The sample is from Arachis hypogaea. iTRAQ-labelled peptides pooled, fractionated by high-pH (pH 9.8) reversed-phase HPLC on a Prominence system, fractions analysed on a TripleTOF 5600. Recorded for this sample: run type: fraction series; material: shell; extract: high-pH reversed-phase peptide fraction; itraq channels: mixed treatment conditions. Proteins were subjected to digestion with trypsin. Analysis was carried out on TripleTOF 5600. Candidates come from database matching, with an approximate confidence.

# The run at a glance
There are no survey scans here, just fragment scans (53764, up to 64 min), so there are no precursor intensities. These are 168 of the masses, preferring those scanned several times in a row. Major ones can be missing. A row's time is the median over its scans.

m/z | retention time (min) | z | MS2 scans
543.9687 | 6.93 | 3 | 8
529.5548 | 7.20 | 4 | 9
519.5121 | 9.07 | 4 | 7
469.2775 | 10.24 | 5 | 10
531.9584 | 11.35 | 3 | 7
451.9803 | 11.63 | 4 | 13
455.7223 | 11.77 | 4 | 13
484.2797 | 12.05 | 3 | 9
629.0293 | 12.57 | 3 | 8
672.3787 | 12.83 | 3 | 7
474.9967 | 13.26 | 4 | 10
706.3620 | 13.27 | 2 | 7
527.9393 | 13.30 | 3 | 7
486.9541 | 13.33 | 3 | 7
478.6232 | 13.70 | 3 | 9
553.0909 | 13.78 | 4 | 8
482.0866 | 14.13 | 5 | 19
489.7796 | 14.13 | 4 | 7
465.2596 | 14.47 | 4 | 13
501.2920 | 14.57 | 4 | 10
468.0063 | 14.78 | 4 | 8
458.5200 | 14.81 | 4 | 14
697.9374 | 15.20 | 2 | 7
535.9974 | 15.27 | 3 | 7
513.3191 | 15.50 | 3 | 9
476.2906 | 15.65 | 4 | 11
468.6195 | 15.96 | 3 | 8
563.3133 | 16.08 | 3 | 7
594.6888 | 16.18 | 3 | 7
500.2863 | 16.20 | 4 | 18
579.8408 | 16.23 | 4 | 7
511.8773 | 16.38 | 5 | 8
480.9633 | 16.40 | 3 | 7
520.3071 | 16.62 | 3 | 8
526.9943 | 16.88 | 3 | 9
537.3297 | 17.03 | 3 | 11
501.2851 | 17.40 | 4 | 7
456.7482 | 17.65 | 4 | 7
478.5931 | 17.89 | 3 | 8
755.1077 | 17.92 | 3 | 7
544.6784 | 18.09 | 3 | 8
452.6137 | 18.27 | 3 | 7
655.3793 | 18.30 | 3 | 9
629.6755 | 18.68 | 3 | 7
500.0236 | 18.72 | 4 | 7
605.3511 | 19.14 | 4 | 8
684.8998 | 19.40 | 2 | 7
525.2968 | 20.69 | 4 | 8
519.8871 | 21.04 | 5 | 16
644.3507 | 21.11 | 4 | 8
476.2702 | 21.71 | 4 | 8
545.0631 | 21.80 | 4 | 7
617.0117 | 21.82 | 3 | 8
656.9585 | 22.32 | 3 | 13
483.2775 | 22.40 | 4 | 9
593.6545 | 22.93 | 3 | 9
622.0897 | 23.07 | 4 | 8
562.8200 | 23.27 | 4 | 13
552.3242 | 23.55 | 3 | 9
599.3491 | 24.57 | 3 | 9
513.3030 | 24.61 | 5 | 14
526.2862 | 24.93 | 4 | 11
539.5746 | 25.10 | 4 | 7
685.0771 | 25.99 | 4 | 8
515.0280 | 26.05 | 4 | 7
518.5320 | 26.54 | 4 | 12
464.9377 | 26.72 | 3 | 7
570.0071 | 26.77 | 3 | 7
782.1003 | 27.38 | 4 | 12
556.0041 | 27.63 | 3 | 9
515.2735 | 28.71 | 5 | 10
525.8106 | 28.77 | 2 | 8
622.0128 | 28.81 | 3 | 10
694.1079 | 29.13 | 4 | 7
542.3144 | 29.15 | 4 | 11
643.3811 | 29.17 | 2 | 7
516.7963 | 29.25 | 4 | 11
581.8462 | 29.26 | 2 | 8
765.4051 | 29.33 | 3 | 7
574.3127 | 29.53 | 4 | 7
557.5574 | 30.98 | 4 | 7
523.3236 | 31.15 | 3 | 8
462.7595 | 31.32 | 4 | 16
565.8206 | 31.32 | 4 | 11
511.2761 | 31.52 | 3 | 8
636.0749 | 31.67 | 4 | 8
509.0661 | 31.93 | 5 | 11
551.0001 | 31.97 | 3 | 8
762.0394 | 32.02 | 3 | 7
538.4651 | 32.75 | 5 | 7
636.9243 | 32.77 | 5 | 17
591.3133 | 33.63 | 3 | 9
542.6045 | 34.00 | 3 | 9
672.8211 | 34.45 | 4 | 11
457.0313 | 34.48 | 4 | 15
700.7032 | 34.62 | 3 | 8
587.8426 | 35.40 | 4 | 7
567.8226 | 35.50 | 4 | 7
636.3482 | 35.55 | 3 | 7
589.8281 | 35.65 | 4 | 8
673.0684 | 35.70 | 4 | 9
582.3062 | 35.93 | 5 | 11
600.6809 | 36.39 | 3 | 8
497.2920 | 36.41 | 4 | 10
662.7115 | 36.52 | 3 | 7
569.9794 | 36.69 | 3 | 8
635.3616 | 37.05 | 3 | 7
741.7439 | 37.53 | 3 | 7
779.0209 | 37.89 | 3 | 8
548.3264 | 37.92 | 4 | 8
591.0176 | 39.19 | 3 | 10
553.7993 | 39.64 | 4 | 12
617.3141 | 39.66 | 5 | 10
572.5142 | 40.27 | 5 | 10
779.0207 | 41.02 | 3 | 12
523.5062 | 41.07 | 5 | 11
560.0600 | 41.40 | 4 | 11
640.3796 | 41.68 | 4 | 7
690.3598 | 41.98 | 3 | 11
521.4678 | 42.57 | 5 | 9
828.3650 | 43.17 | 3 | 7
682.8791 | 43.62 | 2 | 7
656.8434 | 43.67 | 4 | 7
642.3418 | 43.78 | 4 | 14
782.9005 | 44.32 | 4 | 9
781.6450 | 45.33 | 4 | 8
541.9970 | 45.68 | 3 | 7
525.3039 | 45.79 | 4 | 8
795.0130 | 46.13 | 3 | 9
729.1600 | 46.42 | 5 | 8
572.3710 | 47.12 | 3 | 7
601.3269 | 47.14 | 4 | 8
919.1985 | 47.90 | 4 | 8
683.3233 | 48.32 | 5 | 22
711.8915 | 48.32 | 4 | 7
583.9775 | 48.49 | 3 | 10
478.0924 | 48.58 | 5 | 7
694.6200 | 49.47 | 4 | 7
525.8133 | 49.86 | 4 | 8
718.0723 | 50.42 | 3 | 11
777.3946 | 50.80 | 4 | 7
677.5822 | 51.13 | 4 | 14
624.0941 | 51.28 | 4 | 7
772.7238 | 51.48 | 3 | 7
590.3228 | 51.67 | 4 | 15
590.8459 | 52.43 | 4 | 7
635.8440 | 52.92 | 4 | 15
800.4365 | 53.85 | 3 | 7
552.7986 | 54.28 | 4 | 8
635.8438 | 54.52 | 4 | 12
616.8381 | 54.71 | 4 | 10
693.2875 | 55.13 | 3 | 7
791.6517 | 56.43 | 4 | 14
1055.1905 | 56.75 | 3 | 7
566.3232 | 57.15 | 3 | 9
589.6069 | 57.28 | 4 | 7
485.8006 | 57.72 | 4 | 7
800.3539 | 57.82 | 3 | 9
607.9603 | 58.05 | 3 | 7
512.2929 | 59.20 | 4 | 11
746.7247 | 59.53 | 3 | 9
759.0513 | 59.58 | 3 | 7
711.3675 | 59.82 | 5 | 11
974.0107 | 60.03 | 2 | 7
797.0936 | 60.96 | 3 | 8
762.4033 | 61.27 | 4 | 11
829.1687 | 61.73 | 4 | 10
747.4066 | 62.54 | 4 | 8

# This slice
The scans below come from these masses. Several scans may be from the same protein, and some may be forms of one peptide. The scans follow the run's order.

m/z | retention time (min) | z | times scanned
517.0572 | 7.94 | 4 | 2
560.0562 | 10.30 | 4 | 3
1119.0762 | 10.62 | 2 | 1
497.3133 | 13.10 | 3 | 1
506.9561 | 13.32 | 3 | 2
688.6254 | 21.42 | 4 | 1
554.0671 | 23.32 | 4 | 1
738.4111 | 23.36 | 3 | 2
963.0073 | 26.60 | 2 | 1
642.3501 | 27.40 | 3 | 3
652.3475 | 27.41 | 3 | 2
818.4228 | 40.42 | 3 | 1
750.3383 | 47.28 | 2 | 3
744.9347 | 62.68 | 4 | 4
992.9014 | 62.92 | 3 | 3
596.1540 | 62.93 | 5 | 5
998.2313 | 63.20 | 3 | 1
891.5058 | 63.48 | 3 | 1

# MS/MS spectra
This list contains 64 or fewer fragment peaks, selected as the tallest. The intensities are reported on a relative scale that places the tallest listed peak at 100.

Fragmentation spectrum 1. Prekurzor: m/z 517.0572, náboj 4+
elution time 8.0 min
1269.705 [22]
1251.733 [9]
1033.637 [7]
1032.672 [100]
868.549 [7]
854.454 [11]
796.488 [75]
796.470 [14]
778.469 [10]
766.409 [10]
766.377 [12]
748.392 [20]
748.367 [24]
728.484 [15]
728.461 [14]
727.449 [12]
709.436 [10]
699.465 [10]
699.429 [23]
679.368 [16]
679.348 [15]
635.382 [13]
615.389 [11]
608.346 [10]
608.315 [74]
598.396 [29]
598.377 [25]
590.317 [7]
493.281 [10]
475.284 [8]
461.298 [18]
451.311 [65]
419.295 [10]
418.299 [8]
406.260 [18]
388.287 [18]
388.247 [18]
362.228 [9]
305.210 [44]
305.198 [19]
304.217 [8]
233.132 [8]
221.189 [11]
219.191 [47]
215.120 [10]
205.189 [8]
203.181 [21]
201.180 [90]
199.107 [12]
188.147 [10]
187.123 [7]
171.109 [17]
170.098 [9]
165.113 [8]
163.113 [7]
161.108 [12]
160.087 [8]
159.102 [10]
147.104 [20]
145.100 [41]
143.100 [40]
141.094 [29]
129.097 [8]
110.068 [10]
Peptide call: (itraq8)-TSDASAK(itraq8)PTFK(itraq8)
Conf.: very strong
Other possibilities: -
Source protein: Phospholipase A-2-activating protein (Ahy_B03g068150, A0A445A8S8)
Annotated peaks: 305.21 whole tag | 406.26 b1 | 451.31 y1 | 475.28 b2-H2O | 493.28 b2 | 598.38 y2 | 608.32 b3 | 679.35 b4 | 699.43 y3 | 748.37 b5-H2O | 766.38 b5 | 778.47 y4-H2O | 796.49 y4 | 1269.71 b7

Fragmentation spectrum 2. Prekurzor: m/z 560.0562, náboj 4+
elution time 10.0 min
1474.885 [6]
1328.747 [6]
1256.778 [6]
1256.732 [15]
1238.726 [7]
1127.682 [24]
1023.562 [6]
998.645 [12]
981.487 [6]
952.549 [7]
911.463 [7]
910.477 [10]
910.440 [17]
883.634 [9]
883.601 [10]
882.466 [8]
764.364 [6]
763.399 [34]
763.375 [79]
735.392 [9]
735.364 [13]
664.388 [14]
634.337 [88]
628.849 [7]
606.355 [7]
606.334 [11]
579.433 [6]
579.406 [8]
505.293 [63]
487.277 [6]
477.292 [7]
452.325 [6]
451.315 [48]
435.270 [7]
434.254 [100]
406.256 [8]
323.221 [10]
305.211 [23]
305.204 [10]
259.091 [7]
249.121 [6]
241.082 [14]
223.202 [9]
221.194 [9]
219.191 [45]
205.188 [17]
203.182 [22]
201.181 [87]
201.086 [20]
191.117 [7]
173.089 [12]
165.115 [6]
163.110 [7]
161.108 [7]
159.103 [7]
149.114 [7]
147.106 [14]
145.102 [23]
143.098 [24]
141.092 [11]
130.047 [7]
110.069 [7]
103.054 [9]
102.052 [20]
Peptide call: (itraq8)-EAEEFAEEDK(itraq8)K(itraq8)
Conf.: very strong
Other possibilities: -
Source protein: Luminal-binding protein (Ahy_B03g064609, A0A444ZZY1)
Annotated peaks: 201.09 int(AE) | 241.08 int(EE-H2O) | 259.09 int(EE) | 305.21 whole tag | 406.26 a1 | 434.25 b1 | 451.32 y1 | 477.29 a2 | 487.28 b2-H2O | 505.29 b2 | 606.33 a3 | 634.34 b3 | 664.39 y6++ | 763.38 b4 | 883.63 y2 | 910.44 b5 | 981.49 b6 | 998.65 y3 | 1127.68 y4 | 1238.73 y5-H2O | 1256.73 y5

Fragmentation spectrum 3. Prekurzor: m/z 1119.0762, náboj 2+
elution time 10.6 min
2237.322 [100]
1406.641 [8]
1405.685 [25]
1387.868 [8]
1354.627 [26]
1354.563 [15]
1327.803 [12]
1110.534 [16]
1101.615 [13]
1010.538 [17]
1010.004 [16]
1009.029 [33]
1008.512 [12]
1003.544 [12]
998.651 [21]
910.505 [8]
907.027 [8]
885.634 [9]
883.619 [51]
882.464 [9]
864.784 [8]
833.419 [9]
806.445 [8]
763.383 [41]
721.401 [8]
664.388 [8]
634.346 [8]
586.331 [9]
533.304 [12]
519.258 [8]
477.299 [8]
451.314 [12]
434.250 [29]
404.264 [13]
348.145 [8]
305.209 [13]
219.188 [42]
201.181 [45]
The same neutral mass as scan 2, at another charge. The peaks in common include scan 2's b1, b3, b4, y1, y2, y3 and y6++.
Peptide call: (itraq8)-EAEEFAEEDK(itraq8)K(itraq8)
Conf.: very strong
Other possibilities: -
Source protein: Luminal-binding protein (Ahy_B03g064609, A0A444ZZY1)
Annotated peaks: 434.25 b1 | 451.31 y1 | 477.30 a2 | 634.35 b3 | 664.39 y6++ | 763.38 b4 | 883.62 y2 | 998.65 y3 | 1110.53 b7

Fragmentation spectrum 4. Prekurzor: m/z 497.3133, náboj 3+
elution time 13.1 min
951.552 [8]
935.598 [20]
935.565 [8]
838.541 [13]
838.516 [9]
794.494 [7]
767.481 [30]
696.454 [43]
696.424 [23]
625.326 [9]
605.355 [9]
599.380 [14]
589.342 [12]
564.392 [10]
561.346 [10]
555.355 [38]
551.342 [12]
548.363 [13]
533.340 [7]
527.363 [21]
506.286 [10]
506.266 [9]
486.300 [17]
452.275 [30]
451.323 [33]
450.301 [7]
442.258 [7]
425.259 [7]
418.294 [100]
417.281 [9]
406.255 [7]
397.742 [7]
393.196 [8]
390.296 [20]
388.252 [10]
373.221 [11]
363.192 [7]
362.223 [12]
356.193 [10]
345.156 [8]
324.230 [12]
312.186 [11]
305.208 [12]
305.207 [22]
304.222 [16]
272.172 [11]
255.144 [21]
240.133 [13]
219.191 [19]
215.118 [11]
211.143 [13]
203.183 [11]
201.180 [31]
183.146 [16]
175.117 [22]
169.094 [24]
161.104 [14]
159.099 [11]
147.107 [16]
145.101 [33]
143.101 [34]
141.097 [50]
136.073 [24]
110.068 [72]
Peptide call: (itraq8)-LHPAAPLLTPR
Conf.: very strong
Other possibilities: -
Source protein: Cytochrome P450 (Ahy_B03g068706, A0A445AAL9)
Annotated peaks: 175.12 y1 | 240.13 int(PAA) | 255.14 y2-NH3 | 272.17 y2 | 324.23 int(PLL) | 356.19 y3-NH3 | 362.22 b4++ | 373.22 y3 | 390.30 a1 | 397.74 b5++ | 418.29 b1 | 486.30 y4 | 527.36 a2 | 555.36 b2 | 599.38 y5 | 696.45 y6 | 767.48 y7 | 794.49 b5 | 838.52 y8 | 935.57 y9

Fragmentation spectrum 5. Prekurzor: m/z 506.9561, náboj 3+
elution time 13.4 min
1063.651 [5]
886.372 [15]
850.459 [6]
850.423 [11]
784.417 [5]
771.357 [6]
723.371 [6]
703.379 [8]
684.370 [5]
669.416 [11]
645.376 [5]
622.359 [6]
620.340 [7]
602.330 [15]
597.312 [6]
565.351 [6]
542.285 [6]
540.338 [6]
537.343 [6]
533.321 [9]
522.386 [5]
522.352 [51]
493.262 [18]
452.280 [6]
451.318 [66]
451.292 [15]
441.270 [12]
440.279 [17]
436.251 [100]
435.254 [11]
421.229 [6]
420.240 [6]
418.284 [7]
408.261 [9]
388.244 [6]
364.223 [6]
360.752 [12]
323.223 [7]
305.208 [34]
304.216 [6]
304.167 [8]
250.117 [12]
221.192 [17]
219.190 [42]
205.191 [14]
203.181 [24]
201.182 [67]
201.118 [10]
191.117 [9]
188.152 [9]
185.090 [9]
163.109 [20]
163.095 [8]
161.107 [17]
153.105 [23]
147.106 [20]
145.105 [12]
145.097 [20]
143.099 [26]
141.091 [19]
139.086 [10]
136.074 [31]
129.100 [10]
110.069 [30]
Peptide call: (itraq8)-MPSTEFAK(itraq8)
Conf.: moderate
Other possibilities: -
Source protein: DNA sliding clamp PCNA (Ahy_A01g004467, A0A445EW63), if the peptide is right
Annotated peaks: 408.26 a1 | 436.25 b1 | 451.32 y1 | 522.35 y2 | 602.33 b3-H2O | 620.34 b3 | 669.42 y3 | 703.38 b4-H2O | 850.42 b5

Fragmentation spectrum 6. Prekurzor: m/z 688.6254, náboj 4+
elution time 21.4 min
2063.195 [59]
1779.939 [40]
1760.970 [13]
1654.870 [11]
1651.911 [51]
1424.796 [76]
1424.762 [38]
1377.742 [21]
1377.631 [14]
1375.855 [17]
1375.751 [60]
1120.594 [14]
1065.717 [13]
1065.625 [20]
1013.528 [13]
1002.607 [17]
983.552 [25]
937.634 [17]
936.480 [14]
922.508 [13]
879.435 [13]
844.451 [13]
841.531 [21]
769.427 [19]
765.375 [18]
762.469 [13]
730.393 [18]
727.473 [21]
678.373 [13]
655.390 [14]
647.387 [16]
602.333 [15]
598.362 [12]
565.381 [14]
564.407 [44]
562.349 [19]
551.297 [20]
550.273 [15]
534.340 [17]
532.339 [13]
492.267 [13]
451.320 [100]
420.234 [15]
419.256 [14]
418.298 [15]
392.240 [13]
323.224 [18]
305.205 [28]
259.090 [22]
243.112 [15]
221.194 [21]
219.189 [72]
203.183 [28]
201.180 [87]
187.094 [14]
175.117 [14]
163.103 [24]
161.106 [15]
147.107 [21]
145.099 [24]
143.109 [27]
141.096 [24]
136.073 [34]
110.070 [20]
Peptide call: (itraq8)-SK(itraq8)LEENDINQMNYLK(itraq8)
Conf.: very strong
Other possibilities: -
Source protein: Cytochrome P450 (Ahy_B03g068706, A0A445AAL9)
Annotated peaks: 392.24 b1 | 451.32 y1 | 564.41 y2 | 598.36 b5++ | 655.39 b6++ | 727.47 y3 | 769.43 b8++ | 937.63 b3 | 1424.76 y9-H2O | 1424.80 b7 | 1651.91 b9 | 1779.94 b10

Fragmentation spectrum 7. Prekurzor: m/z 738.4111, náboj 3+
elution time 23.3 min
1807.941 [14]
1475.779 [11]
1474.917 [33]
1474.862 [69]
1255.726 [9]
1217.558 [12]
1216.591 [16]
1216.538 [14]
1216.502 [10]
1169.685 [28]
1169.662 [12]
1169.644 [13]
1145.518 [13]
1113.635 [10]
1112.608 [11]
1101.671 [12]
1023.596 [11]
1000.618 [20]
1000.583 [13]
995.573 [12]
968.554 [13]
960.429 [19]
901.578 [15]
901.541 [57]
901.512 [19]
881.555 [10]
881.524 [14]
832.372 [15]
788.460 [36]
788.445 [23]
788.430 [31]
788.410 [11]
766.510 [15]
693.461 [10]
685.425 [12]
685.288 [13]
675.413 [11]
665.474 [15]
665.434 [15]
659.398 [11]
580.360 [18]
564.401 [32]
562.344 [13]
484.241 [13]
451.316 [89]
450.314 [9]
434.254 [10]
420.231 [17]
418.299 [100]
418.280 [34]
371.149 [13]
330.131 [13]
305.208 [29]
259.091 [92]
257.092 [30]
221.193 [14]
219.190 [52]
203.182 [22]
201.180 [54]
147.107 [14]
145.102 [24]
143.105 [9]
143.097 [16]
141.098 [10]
Peptide call: (itraq8)-LPSGELVTGSSDTTLK(itraq8)
Conf.: very strong
Other possibilities: -
Source protein: Phospholipase A-2-activating protein (Ahy_B03g068150, A0A445A8S8)
Annotated peaks: 418.30 b1 | 451.32 y1 | 484.24 int(PSGEL) | 564.40 y2 | 659.40 b4 | 766.51 y4 | 788.45 b5 | 881.52 y5 | 901.54 b6 | 968.55 y6 | 1000.58 b7 | 1112.61 y8

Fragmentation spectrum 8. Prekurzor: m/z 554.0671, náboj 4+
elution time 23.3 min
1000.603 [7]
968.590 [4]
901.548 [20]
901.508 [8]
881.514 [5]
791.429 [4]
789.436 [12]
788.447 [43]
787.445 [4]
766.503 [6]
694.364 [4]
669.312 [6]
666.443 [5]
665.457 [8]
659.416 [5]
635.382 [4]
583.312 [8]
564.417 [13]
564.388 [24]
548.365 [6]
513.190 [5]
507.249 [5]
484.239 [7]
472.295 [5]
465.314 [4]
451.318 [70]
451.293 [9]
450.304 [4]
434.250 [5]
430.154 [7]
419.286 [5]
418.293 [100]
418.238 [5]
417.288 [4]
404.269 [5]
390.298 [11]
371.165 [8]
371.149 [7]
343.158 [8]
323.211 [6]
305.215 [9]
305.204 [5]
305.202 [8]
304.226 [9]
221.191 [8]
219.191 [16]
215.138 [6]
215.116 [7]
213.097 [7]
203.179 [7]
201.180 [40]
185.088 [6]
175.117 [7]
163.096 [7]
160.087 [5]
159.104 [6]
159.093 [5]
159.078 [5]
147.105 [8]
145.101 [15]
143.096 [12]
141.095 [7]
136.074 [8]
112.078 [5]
Same neutral mass as scan 7, in a different charge state and at about the same time. Shared peaks include that scan's b1, b5, b7, y1, y4 and y5.
Peptide call: (itraq8)-LPSGELVTGSSDTTLK(itraq8)
Conf.: very strong
Other possibilities: -
Source protein: Phospholipase A-2-activating protein (Ahy_B03g068150, A0A445A8S8)
Annotated peaks: 305.22 whole tag | 390.30 a1 | 418.29 b1 | 451.32 y1 | 484.24 int(PSGEL) | 583.31 int(PSGELV) | 659.42 b4 | 665.46 y3 | 766.50 y4 | 788.45 b5 | 881.51 y5 | 1000.60 b7

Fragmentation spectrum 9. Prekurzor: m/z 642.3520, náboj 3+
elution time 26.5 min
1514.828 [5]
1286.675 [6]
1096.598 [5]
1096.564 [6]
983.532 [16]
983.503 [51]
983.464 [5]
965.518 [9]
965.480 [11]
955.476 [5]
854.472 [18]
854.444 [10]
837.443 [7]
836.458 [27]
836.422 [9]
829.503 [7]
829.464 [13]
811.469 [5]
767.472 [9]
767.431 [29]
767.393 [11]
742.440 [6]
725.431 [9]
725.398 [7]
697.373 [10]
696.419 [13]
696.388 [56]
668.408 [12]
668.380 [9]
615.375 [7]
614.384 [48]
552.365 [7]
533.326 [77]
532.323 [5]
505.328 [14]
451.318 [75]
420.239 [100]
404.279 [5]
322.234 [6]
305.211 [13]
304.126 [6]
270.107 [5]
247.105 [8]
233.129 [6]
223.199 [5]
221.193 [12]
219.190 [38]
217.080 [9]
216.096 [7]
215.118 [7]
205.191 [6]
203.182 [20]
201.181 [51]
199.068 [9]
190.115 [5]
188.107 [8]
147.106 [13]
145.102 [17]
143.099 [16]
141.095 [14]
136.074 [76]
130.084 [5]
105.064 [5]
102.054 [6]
Peptide call: (itraq8)-DLYASELSQYK(itraq8)
Conf.: very strong
Other possibilities: -
Source protein: Phospholipase A-2-activating protein (Ahy_B03g068150, A0A445A8S8)
Annotated peaks: 102.05 imm E | 136.07 imm Y | 216.10 int(SQ) | 305.21 whole tag | 420.24 b1 | 451.32 y1 | 505.33 a2 | 533.33 b2 | 614.38 y2 | 696.39 b3 | 742.44 y3 | 767.43 b4 | 811.47 y4-H2O | 829.46 y4 | 836.46 b5-H2O | 854.44 b5 | 965.48 b6-H2O | 983.50 b6 | 1096.60 b7

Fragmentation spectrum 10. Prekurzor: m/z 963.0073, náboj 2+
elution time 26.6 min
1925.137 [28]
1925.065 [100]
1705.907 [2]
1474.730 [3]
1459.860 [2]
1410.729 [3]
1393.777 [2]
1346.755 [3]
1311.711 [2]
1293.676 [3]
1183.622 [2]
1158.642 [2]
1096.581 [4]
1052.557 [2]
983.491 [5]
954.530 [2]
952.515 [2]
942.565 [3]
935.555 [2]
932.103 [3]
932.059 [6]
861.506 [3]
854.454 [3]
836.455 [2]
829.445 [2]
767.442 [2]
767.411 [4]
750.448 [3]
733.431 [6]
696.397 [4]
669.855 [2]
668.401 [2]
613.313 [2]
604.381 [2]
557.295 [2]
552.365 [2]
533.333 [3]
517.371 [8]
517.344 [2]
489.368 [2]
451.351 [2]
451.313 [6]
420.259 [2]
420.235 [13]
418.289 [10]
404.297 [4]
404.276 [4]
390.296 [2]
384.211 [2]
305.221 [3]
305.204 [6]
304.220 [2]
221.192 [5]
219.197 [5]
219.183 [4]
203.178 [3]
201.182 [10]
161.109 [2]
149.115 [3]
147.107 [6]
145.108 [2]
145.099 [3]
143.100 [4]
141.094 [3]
The same neutral mass as scan 9, at another charge and at about the same time. The peaks in common include scan 9's b1, b2, b3, b5, b6, b7 and y1.
Peptide call: (itraq8)-DLYASELSQYK(itraq8)
Conf.: very strong
Other possibilities: -
Source protein: Phospholipase A-2-activating protein (Ahy_B03g068150, A0A445A8S8)
Annotated peaks: 420.24 b1 | 451.31 y1 | 533.33 b2 | 668.40 a3 | 696.40 b3 | 767.41 b4 | 836.46 b5-H2O | 854.45 b5 | 942.57 y5 | 954.53 p-NH3++ | 983.49 b6 | 1096.58 b7 | 1158.64 y7 | 1183.62 b8 | 1293.68 b9-H2O | 1474.73 b10

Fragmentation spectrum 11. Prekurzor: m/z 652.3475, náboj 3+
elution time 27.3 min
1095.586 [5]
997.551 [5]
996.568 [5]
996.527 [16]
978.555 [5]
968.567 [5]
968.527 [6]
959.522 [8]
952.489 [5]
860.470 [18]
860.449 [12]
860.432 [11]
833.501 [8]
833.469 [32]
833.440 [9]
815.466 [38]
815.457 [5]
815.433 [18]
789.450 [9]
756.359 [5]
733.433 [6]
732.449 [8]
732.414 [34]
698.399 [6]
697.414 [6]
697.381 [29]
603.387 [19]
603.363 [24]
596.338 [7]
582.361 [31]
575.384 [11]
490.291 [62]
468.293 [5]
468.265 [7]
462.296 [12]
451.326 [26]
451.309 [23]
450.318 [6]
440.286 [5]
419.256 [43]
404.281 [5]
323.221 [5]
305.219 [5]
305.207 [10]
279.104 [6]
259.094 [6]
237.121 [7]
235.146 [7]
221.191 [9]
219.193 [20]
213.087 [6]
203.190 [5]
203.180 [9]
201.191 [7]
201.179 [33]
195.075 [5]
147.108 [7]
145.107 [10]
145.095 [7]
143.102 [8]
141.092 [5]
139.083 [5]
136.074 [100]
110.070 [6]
Peptide call: (itraq8)-NALETYVYN(deam)MK(itraq8)
Conf.: very strong
Other possibilities: -
Source protein: Luminal-binding protein (Ahy_B03g064609, A0A444ZZY1)
Annotated peaks: 136.07 imm Y | 419.26 b1 | 451.33 y1 | 462.30 a2 | 490.29 b2 | 575.38 a3 | 582.36 y2 | 603.39 b3 | 697.38 y3 | 732.41 b4 | 815.46 b5-H2O | 833.47 b5 | 860.45 y4 | 959.52 y5 | 996.53 b6 | 1095.59 b7

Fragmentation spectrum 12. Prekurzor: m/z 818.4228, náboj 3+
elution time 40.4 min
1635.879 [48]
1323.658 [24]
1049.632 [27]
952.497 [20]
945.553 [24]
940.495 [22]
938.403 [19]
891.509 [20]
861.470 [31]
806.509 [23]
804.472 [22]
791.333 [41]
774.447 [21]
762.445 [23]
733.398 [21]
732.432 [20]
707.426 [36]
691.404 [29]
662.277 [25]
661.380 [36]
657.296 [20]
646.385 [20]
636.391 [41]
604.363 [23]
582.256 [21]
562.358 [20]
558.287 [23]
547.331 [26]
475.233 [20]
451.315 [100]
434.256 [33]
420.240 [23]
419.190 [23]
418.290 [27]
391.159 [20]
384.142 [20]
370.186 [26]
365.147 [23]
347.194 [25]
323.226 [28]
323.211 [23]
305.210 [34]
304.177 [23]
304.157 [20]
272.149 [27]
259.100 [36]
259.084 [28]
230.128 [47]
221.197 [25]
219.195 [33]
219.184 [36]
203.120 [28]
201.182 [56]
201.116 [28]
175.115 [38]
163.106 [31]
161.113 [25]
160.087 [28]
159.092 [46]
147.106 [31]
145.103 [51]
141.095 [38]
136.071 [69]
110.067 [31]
Peptide call: (itraq8)-ELNAEPVIPEGFSEWK(itraq8)
Conf.: strong
Other possibilities: -
Source protein: Isopenicillin N synthase-like Fe(2+) 2OG dioxygenase domain-containing protein (Ahy_A08g040688, A0A445BZZ1)
Annotated peaks: 159.09 imm W | 305.21 whole tag | 434.26 b1 | 451.32 y1 | 547.33 b2 | 661.38 b3 | 732.43 b4 | 861.47 b5 | 940.50 b6-H2O

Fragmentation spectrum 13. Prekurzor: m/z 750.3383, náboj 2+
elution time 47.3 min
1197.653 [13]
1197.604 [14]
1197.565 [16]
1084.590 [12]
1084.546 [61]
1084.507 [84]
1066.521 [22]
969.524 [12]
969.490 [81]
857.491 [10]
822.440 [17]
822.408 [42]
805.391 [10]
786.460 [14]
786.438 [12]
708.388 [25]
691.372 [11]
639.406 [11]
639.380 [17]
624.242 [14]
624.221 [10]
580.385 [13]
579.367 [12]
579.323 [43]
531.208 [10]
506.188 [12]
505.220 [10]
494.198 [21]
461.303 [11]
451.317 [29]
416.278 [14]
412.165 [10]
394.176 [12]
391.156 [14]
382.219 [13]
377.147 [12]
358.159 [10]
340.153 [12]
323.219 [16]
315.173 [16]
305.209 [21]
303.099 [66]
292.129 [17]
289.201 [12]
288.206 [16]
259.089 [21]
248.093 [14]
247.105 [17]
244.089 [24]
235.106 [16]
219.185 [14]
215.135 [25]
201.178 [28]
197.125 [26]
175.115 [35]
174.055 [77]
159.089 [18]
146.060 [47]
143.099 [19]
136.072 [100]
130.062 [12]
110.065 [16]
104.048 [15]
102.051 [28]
Peptide call: (ac)-MEIDFNEYQLR
Conf.: very strong
Other possibilities: -
Source protein: Phospholipase A-2-activating protein (Ahy_B03g068150, A0A445A8S8)
Annotated peaks: 288.21 y2 | 303.10 b2 | 340.15 int(EID-H2O) | 358.16 int(EID) | 377.15 int(DFN) | 506.19 int(DFNE) | 531.21 b4 | 579.32 y4 | 805.39 y6-NH3 | 822.41 y6 | 969.49 y7 | 1084.51 y8 | 1197.60 y9

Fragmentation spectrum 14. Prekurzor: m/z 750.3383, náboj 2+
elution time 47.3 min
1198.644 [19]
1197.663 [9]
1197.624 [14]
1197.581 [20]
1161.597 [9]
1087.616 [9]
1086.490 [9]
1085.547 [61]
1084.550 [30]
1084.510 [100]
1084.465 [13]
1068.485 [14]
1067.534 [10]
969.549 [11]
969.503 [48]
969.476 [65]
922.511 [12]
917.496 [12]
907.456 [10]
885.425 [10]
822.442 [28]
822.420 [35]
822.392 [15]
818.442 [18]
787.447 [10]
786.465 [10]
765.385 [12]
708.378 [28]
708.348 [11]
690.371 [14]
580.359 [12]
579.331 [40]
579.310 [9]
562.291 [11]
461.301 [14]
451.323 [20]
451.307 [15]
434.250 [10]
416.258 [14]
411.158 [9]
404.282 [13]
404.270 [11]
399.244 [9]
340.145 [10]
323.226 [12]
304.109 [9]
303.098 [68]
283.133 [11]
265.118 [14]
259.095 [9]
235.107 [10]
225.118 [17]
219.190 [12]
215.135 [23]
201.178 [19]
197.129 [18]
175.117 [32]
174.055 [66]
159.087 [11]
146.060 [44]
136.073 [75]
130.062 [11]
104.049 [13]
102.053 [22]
The same precursor as scan 13 and at about the same time. Shared peaks include that scan's b2, y4, y6, y7, y8 and y9.
Peptide call: (ac)-MEIDFNEYQLR
Conf.: very strong
Other possibilities: -
Source protein: Phospholipase A-2-activating protein (Ahy_B03g068150, A0A445A8S8)
Annotated peaks: 136.07 imm Y | 146.06 a1 | 174.06 b1 | 175.12 y1 | 303.10 b2 | 416.26 y3 | 562.29 y4-NH3 | 579.33 y4 | 708.38 y5 | 822.42 y6 | 969.48 y7 | 1084.51 y8 | 1197.58 y9

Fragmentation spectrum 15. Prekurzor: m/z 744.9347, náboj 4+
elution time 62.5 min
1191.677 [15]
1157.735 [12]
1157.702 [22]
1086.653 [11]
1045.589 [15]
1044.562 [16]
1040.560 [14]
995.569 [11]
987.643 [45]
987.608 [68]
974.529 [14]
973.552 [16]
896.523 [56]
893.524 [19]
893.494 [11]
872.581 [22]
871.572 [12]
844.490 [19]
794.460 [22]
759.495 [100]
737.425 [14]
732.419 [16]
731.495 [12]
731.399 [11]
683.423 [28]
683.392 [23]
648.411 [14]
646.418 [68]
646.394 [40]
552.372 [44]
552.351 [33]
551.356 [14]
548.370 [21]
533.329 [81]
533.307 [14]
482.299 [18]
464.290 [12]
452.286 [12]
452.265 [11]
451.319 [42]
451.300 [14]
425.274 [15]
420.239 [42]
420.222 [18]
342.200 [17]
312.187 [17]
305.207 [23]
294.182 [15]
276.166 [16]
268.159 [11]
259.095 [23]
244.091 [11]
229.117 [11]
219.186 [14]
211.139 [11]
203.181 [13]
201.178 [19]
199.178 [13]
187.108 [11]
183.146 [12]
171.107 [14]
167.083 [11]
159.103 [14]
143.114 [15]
Peptide call: (itraq8)-DILLLDVAPLTLGIETVGGVMTK(itraq8)
Conf.: very strong
Other possibilities: -
Source protein: Luminal-binding protein (Ahy_B03g064609, A0A444ZZY1)
Annotated peaks: 229.12 int(LD) | 342.20 y3++ | 420.24 b1 | 425.27 int(PLTL) | 451.32 y1 | 482.30 int(PLTLG) | 533.33 b2 | 552.37 y2 | 646.42 b3 | 731.50 a4 | 759.50 b4 | 872.58 b5 | 896.52 y6 | 987.61 b6 | 995.57 y7 | 1044.56 y18-NH3++ | 1086.65 b7 | 1157.70 b8

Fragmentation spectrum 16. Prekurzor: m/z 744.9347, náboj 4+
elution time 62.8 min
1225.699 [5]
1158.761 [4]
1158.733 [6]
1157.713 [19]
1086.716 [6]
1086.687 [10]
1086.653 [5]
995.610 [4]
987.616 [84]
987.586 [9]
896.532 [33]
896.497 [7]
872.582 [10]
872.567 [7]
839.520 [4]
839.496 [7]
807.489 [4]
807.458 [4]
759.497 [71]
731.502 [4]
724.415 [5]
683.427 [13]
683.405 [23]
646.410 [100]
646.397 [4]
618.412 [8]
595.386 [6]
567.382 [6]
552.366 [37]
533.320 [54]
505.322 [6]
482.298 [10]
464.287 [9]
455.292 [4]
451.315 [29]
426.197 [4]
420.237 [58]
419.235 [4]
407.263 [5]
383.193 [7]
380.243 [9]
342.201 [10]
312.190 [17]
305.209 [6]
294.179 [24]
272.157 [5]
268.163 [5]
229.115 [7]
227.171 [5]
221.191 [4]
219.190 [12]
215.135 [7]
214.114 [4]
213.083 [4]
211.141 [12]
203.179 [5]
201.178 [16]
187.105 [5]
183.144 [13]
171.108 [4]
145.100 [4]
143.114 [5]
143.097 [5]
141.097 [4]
Same precursor as scan 15 and at about the same time. The peaks in common include scan 15's b4, b5, b6, b8, y1, y2, y3++ and y6.
Peptide call: (itraq8)-DILLLDVAPLTLGIETVGGVMTK(itraq8)
Conf.: very strong
Other possibilities: -
Source protein: Luminal-binding protein (Ahy_B03g064609, A0A444ZZY1)
Annotated peaks: 342.20 y3++ | 383.19 int(DVAP) | 420.24 b1 | 451.32 y1 | 455.29 int(LLLD) | 482.30 int(PLTLG) | 505.32 a2 | 533.32 b2 | 552.37 y2 | 595.39 int(PLTLGI) | 618.41 a3 | 646.41 b3 | 683.41 y3 | 731.50 a4 | 759.50 b4 | 839.50 y5 | 872.58 b5 | 896.53 y6 | 987.62 b6 | 1086.69 b7 | 1157.71 b8 | 1225.70 y9

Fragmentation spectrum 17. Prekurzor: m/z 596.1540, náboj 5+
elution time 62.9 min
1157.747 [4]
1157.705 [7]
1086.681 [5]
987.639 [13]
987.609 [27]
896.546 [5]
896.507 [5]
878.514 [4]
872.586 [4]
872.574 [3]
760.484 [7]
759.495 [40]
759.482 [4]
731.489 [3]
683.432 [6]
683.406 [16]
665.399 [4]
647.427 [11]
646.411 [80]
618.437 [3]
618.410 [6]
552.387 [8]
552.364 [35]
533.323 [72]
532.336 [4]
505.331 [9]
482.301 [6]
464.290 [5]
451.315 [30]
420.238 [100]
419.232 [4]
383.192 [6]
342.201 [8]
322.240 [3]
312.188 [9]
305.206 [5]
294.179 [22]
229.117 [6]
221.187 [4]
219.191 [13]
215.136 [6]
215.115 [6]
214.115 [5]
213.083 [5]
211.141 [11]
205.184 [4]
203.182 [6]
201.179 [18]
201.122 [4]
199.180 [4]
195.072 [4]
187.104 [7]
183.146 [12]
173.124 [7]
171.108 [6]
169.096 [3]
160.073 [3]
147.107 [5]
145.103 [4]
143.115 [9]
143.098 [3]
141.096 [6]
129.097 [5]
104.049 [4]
Same neutral mass as scan 15, at another charge and at about the same time. Recurring here: scan 15's b4, b5, b6, b8, y1, y2, y3++ and y6.
Peptide call: (itraq8)-DILLLDVAPLTLGIETVGGVMTK(itraq8)
Conf.: very strong
Other possibilities: -
Source protein: Luminal-binding protein (Ahy_B03g064609, A0A444ZZY1)
Annotated peaks: 169.10 int(AP) | 201.12 int(TV) | 229.12 int(LD) | 342.20 y3++ | 383.19 int(DVAP) | 420.24 b1 | 451.32 y1 | 505.33 a2 | 533.32 b2 | 552.36 y2 | 618.41 a3 | 646.41 b3 | 665.40 y3-H2O | 683.41 y3 | 759.50 b4 | 872.57 b5 | 878.51 y6-H2O | 896.51 y6 | 987.61 b6 | 1086.68 b7 | 1157.71 b8

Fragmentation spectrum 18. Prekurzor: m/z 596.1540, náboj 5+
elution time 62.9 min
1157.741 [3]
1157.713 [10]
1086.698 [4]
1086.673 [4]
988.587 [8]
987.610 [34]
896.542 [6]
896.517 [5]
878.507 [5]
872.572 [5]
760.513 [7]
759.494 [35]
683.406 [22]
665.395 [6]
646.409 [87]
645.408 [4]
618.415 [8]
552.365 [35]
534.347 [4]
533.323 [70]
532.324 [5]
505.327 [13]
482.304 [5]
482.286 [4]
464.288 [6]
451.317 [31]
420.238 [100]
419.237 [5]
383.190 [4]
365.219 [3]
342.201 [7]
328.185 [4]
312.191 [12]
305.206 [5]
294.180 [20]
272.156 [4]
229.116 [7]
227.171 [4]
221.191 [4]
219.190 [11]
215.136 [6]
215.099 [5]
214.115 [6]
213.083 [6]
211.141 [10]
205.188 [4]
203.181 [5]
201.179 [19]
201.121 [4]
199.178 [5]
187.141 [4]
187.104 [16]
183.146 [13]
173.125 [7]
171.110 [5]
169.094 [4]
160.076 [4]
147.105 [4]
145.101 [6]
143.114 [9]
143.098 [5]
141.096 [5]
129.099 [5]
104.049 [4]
The same precursor as scan 17 and at about the same time. Recurring here: that scan's b6, b7, b8, y1, y2, y3, y3++ and y6.
Peptide call: (itraq8)-DILLLDVAPLTLGIETVGGVMTK(itraq8)
Conf.: very strong
Other possibilities: -
Source protein: Luminal-binding protein (Ahy_B03g064609, A0A444ZZY1)
Annotated peaks: 229.12 int(LD) | 294.18 int(PLT-H2O) | 312.19 int(PLT) | 328.19 int(LDV) | 342.20 y3++ | 383.19 int(DVAP) | 420.24 b1 | 451.32 y1 | 505.33 a2 | 533.32 b2 | 534.35 y2-H2O | 552.37 y2 | 618.42 a3 | 646.41 b3 | 665.40 y3-H2O | 683.41 y3 | 759.49 b4 | 872.57 b5 | 878.51 y6-H2O | 896.52 y6 | 987.61 b6 | 1086.67 b7 | 1157.71 b8

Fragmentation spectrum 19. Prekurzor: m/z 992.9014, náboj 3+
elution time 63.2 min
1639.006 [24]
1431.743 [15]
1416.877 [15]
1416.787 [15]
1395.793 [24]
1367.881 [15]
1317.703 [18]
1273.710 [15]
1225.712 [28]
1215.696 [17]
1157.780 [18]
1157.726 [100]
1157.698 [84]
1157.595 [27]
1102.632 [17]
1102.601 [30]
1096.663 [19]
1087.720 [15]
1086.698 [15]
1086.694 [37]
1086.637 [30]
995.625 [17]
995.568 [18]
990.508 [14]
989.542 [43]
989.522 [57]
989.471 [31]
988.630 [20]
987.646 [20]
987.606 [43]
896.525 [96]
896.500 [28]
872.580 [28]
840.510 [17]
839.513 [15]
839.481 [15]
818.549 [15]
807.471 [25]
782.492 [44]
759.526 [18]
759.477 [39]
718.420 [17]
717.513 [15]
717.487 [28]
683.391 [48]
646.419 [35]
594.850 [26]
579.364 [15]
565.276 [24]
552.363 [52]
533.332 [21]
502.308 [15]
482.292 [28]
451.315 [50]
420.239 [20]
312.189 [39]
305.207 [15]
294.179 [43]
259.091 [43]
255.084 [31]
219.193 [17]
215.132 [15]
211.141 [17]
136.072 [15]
Same neutral mass as scan 15, at another charge. Shared peaks include scan 15's b3, b5, b6, b8, y1, y2, y6 and y7.
Peptide call: (itraq8)-DILLLDVAPLTLGIETVGGVMTK(itraq8)
Conf.: very strong
Other possibilities: -
Source protein: Luminal-binding protein (Ahy_B03g064609, A0A444ZZY1)
Annotated peaks: 420.24 b1 | 451.32 y1 | 533.33 b2 | 552.36 y2 | 646.42 b3 | 759.48 b4 | 839.48 y5 | 872.58 b5 | 896.53 y6 | 987.61 b6 | 995.57 y7 | 1157.70 b8 | 1395.79 y11 | 1639.01 b13

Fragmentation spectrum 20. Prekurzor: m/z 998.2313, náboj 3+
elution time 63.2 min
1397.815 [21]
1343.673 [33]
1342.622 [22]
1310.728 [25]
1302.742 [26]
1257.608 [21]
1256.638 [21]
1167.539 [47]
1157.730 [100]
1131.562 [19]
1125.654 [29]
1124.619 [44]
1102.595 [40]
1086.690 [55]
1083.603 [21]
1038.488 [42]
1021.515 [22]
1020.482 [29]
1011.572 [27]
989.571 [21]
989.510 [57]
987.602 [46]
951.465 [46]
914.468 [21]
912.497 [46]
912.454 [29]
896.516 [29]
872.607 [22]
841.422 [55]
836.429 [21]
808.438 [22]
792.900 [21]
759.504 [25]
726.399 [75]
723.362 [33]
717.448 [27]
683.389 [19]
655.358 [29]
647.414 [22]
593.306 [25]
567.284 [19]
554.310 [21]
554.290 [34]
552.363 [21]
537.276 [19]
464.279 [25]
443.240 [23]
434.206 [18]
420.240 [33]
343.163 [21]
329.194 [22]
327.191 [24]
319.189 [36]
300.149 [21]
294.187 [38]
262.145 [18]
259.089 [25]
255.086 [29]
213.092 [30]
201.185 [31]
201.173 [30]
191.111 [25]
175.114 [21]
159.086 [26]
Compared with scan 17, this peptide measures about 15.94 Da heavier. Recurring here: scan 17's b1, b4, b6, b7, b8 and y2.
Peptide call: (itraq8)-DILLLDVAPLTLGIETVGGVM(ox)TK(itraq8)
Conf.: strong
Other possibilities: -
Source protein: Luminal-binding protein (Ahy_B03g064609, A0A444ZZY1)
Annotated peaks: 420.24 b1 | 552.36 y2 | 759.50 b4 | 912.50 y6 | 987.60 b6 | 1011.57 y7 | 1086.69 b7 | 1157.73 b8

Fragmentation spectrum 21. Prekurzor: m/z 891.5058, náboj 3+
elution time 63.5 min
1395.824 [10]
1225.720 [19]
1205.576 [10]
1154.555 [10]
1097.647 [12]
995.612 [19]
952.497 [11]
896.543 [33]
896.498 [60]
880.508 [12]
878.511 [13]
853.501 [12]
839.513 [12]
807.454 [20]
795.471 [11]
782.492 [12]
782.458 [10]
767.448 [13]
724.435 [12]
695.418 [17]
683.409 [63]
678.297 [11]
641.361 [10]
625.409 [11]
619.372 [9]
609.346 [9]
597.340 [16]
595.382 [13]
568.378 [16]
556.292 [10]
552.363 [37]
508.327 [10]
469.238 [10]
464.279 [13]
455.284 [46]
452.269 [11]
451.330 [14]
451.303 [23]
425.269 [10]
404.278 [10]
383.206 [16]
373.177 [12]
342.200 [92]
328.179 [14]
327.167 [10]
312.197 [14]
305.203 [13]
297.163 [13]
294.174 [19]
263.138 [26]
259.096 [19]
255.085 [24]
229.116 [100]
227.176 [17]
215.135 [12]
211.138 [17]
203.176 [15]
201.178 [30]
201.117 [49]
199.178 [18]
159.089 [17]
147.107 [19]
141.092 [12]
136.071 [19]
Relative to scan 19, the neutral mass is about 304.19 Da lighter. The peaks in common include scan 19's y2. Moved by the same mass: scan 19's b4 to 455.28, b6 to 683.41, b8 to 853.50.
Peptide call: DILLLDVAPLTLGIETVGGVMTK(itraq8)
Conf.: strong
Other possibilities: -
Source protein: Luminal-binding protein (Ahy_B03g064609, A0A444ZZY1)
Annotated peaks: 229.12 b2 | 342.20 b3 | 455.28 b4 | 552.36 y2 | 568.38 b5 | 595.38 int(PLTLGI) | 683.41 b6 | 782.46 b7 | 853.50 b8 | 878.51 y6-H2O

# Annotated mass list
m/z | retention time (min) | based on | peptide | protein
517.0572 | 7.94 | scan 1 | (itraq8)-TSDASAK(itraq8)PTFK(itraq8) | Phospholipase A-2-activating protein (A0A445A8S8)
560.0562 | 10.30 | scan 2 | (itraq8)-EAEEFAEEDK(itraq8)K(itraq8) | Luminal-binding protein (A0A444ZZY1)
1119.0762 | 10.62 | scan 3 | (itraq8)-EAEEFAEEDK(itraq8)K(itraq8) | Luminal-binding protein (A0A444ZZY1)
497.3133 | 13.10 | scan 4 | (itraq8)-LHPAAPLLTPR | Cytochrome P450 (A0A445AAL9)
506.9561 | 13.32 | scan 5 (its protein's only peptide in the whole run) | (itraq8)-MPSTEFAK(itraq8) (uncertain) | DNA sliding clamp PCNA (A0A445EW63), if the peptide is right (rests on one peptide)
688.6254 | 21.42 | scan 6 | (itraq8)-SK(itraq8)LEENDINQMNYLK(itraq8) | Cytochrome P450 (A0A445AAL9)
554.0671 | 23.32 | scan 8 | (itraq8)-LPSGELVTGSSDTTLK(itraq8) | Phospholipase A-2-activating protein (A0A445A8S8)
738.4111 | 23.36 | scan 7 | (itraq8)-LPSGELVTGSSDTTLK(itraq8) | Phospholipase A-2-activating protein (A0A445A8S8)
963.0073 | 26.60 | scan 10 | (itraq8)-DLYASELSQYK(itraq8) | Phospholipase A-2-activating protein (A0A445A8S8)
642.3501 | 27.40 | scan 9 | (itraq8)-DLYASELSQYK(itraq8) | Phospholipase A-2-activating protein (A0A445A8S8)
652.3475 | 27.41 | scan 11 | (itraq8)-NALETYVYN(deam)MK(itraq8) | Luminal-binding protein (A0A444ZZY1)
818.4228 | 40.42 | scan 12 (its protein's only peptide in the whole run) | (itraq8)-ELNAEPVIPEGFSEWK(itraq8) | Isopenicillin N synthase-like Fe(2+) 2OG dioxygenase domain-containing protein (A0A445BZZ1) (rests on one peptide)
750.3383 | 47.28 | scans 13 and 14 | (ac)-MEIDFNEYQLR | Phospholipase A-2-activating protein (A0A445A8S8)
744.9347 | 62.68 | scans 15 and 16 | (itraq8)-DILLLDVAPLTLGIETVGGVMTK(itraq8) | Luminal-binding protein (A0A444ZZY1)
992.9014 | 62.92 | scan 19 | (itraq8)-DILLLDVAPLTLGIETVGGVMTK(itraq8) | Luminal-binding protein (A0A444ZZY1)
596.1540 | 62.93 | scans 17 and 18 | (itraq8)-DILLLDVAPLTLGIETVGGVMTK(itraq8) | Luminal-binding protein (A0A444ZZY1)
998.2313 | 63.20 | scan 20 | (itraq8)-DILLLDVAPLTLGIETVGGVM(ox)TK(itraq8) | Luminal-binding protein (A0A444ZZY1)
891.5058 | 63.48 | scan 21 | DILLLDVAPLTLGIETVGGVMTK(itraq8) | Luminal-binding protein (A0A444ZZY1)

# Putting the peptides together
- Scans 1, 7, 8, 9, 10, 13 and 14: 4 peptides of Phospholipase A-2-activating protein (Ahy_B03g068150, A0A445A8S8). These scans cover residues 1-11, 158-173, 365-375 and 561-571 of its 846 residues.
- Scans 2, 3, 11, 15, 16, 17, 18, 19, 20 and 21: 3 peptides of Luminal-binding protein (Ahy_B03g064609, A0A444ZZY1). These scans cover residues 421-443, 552-562 and 571-581 of its 668 residues.
- Scans 4 and 6: 2 peptides of Cytochrome P450 (Ahy_B03g068706, A0A445AAL9). These scans cover residues 410-424 and 433-443 of its 1594 residues.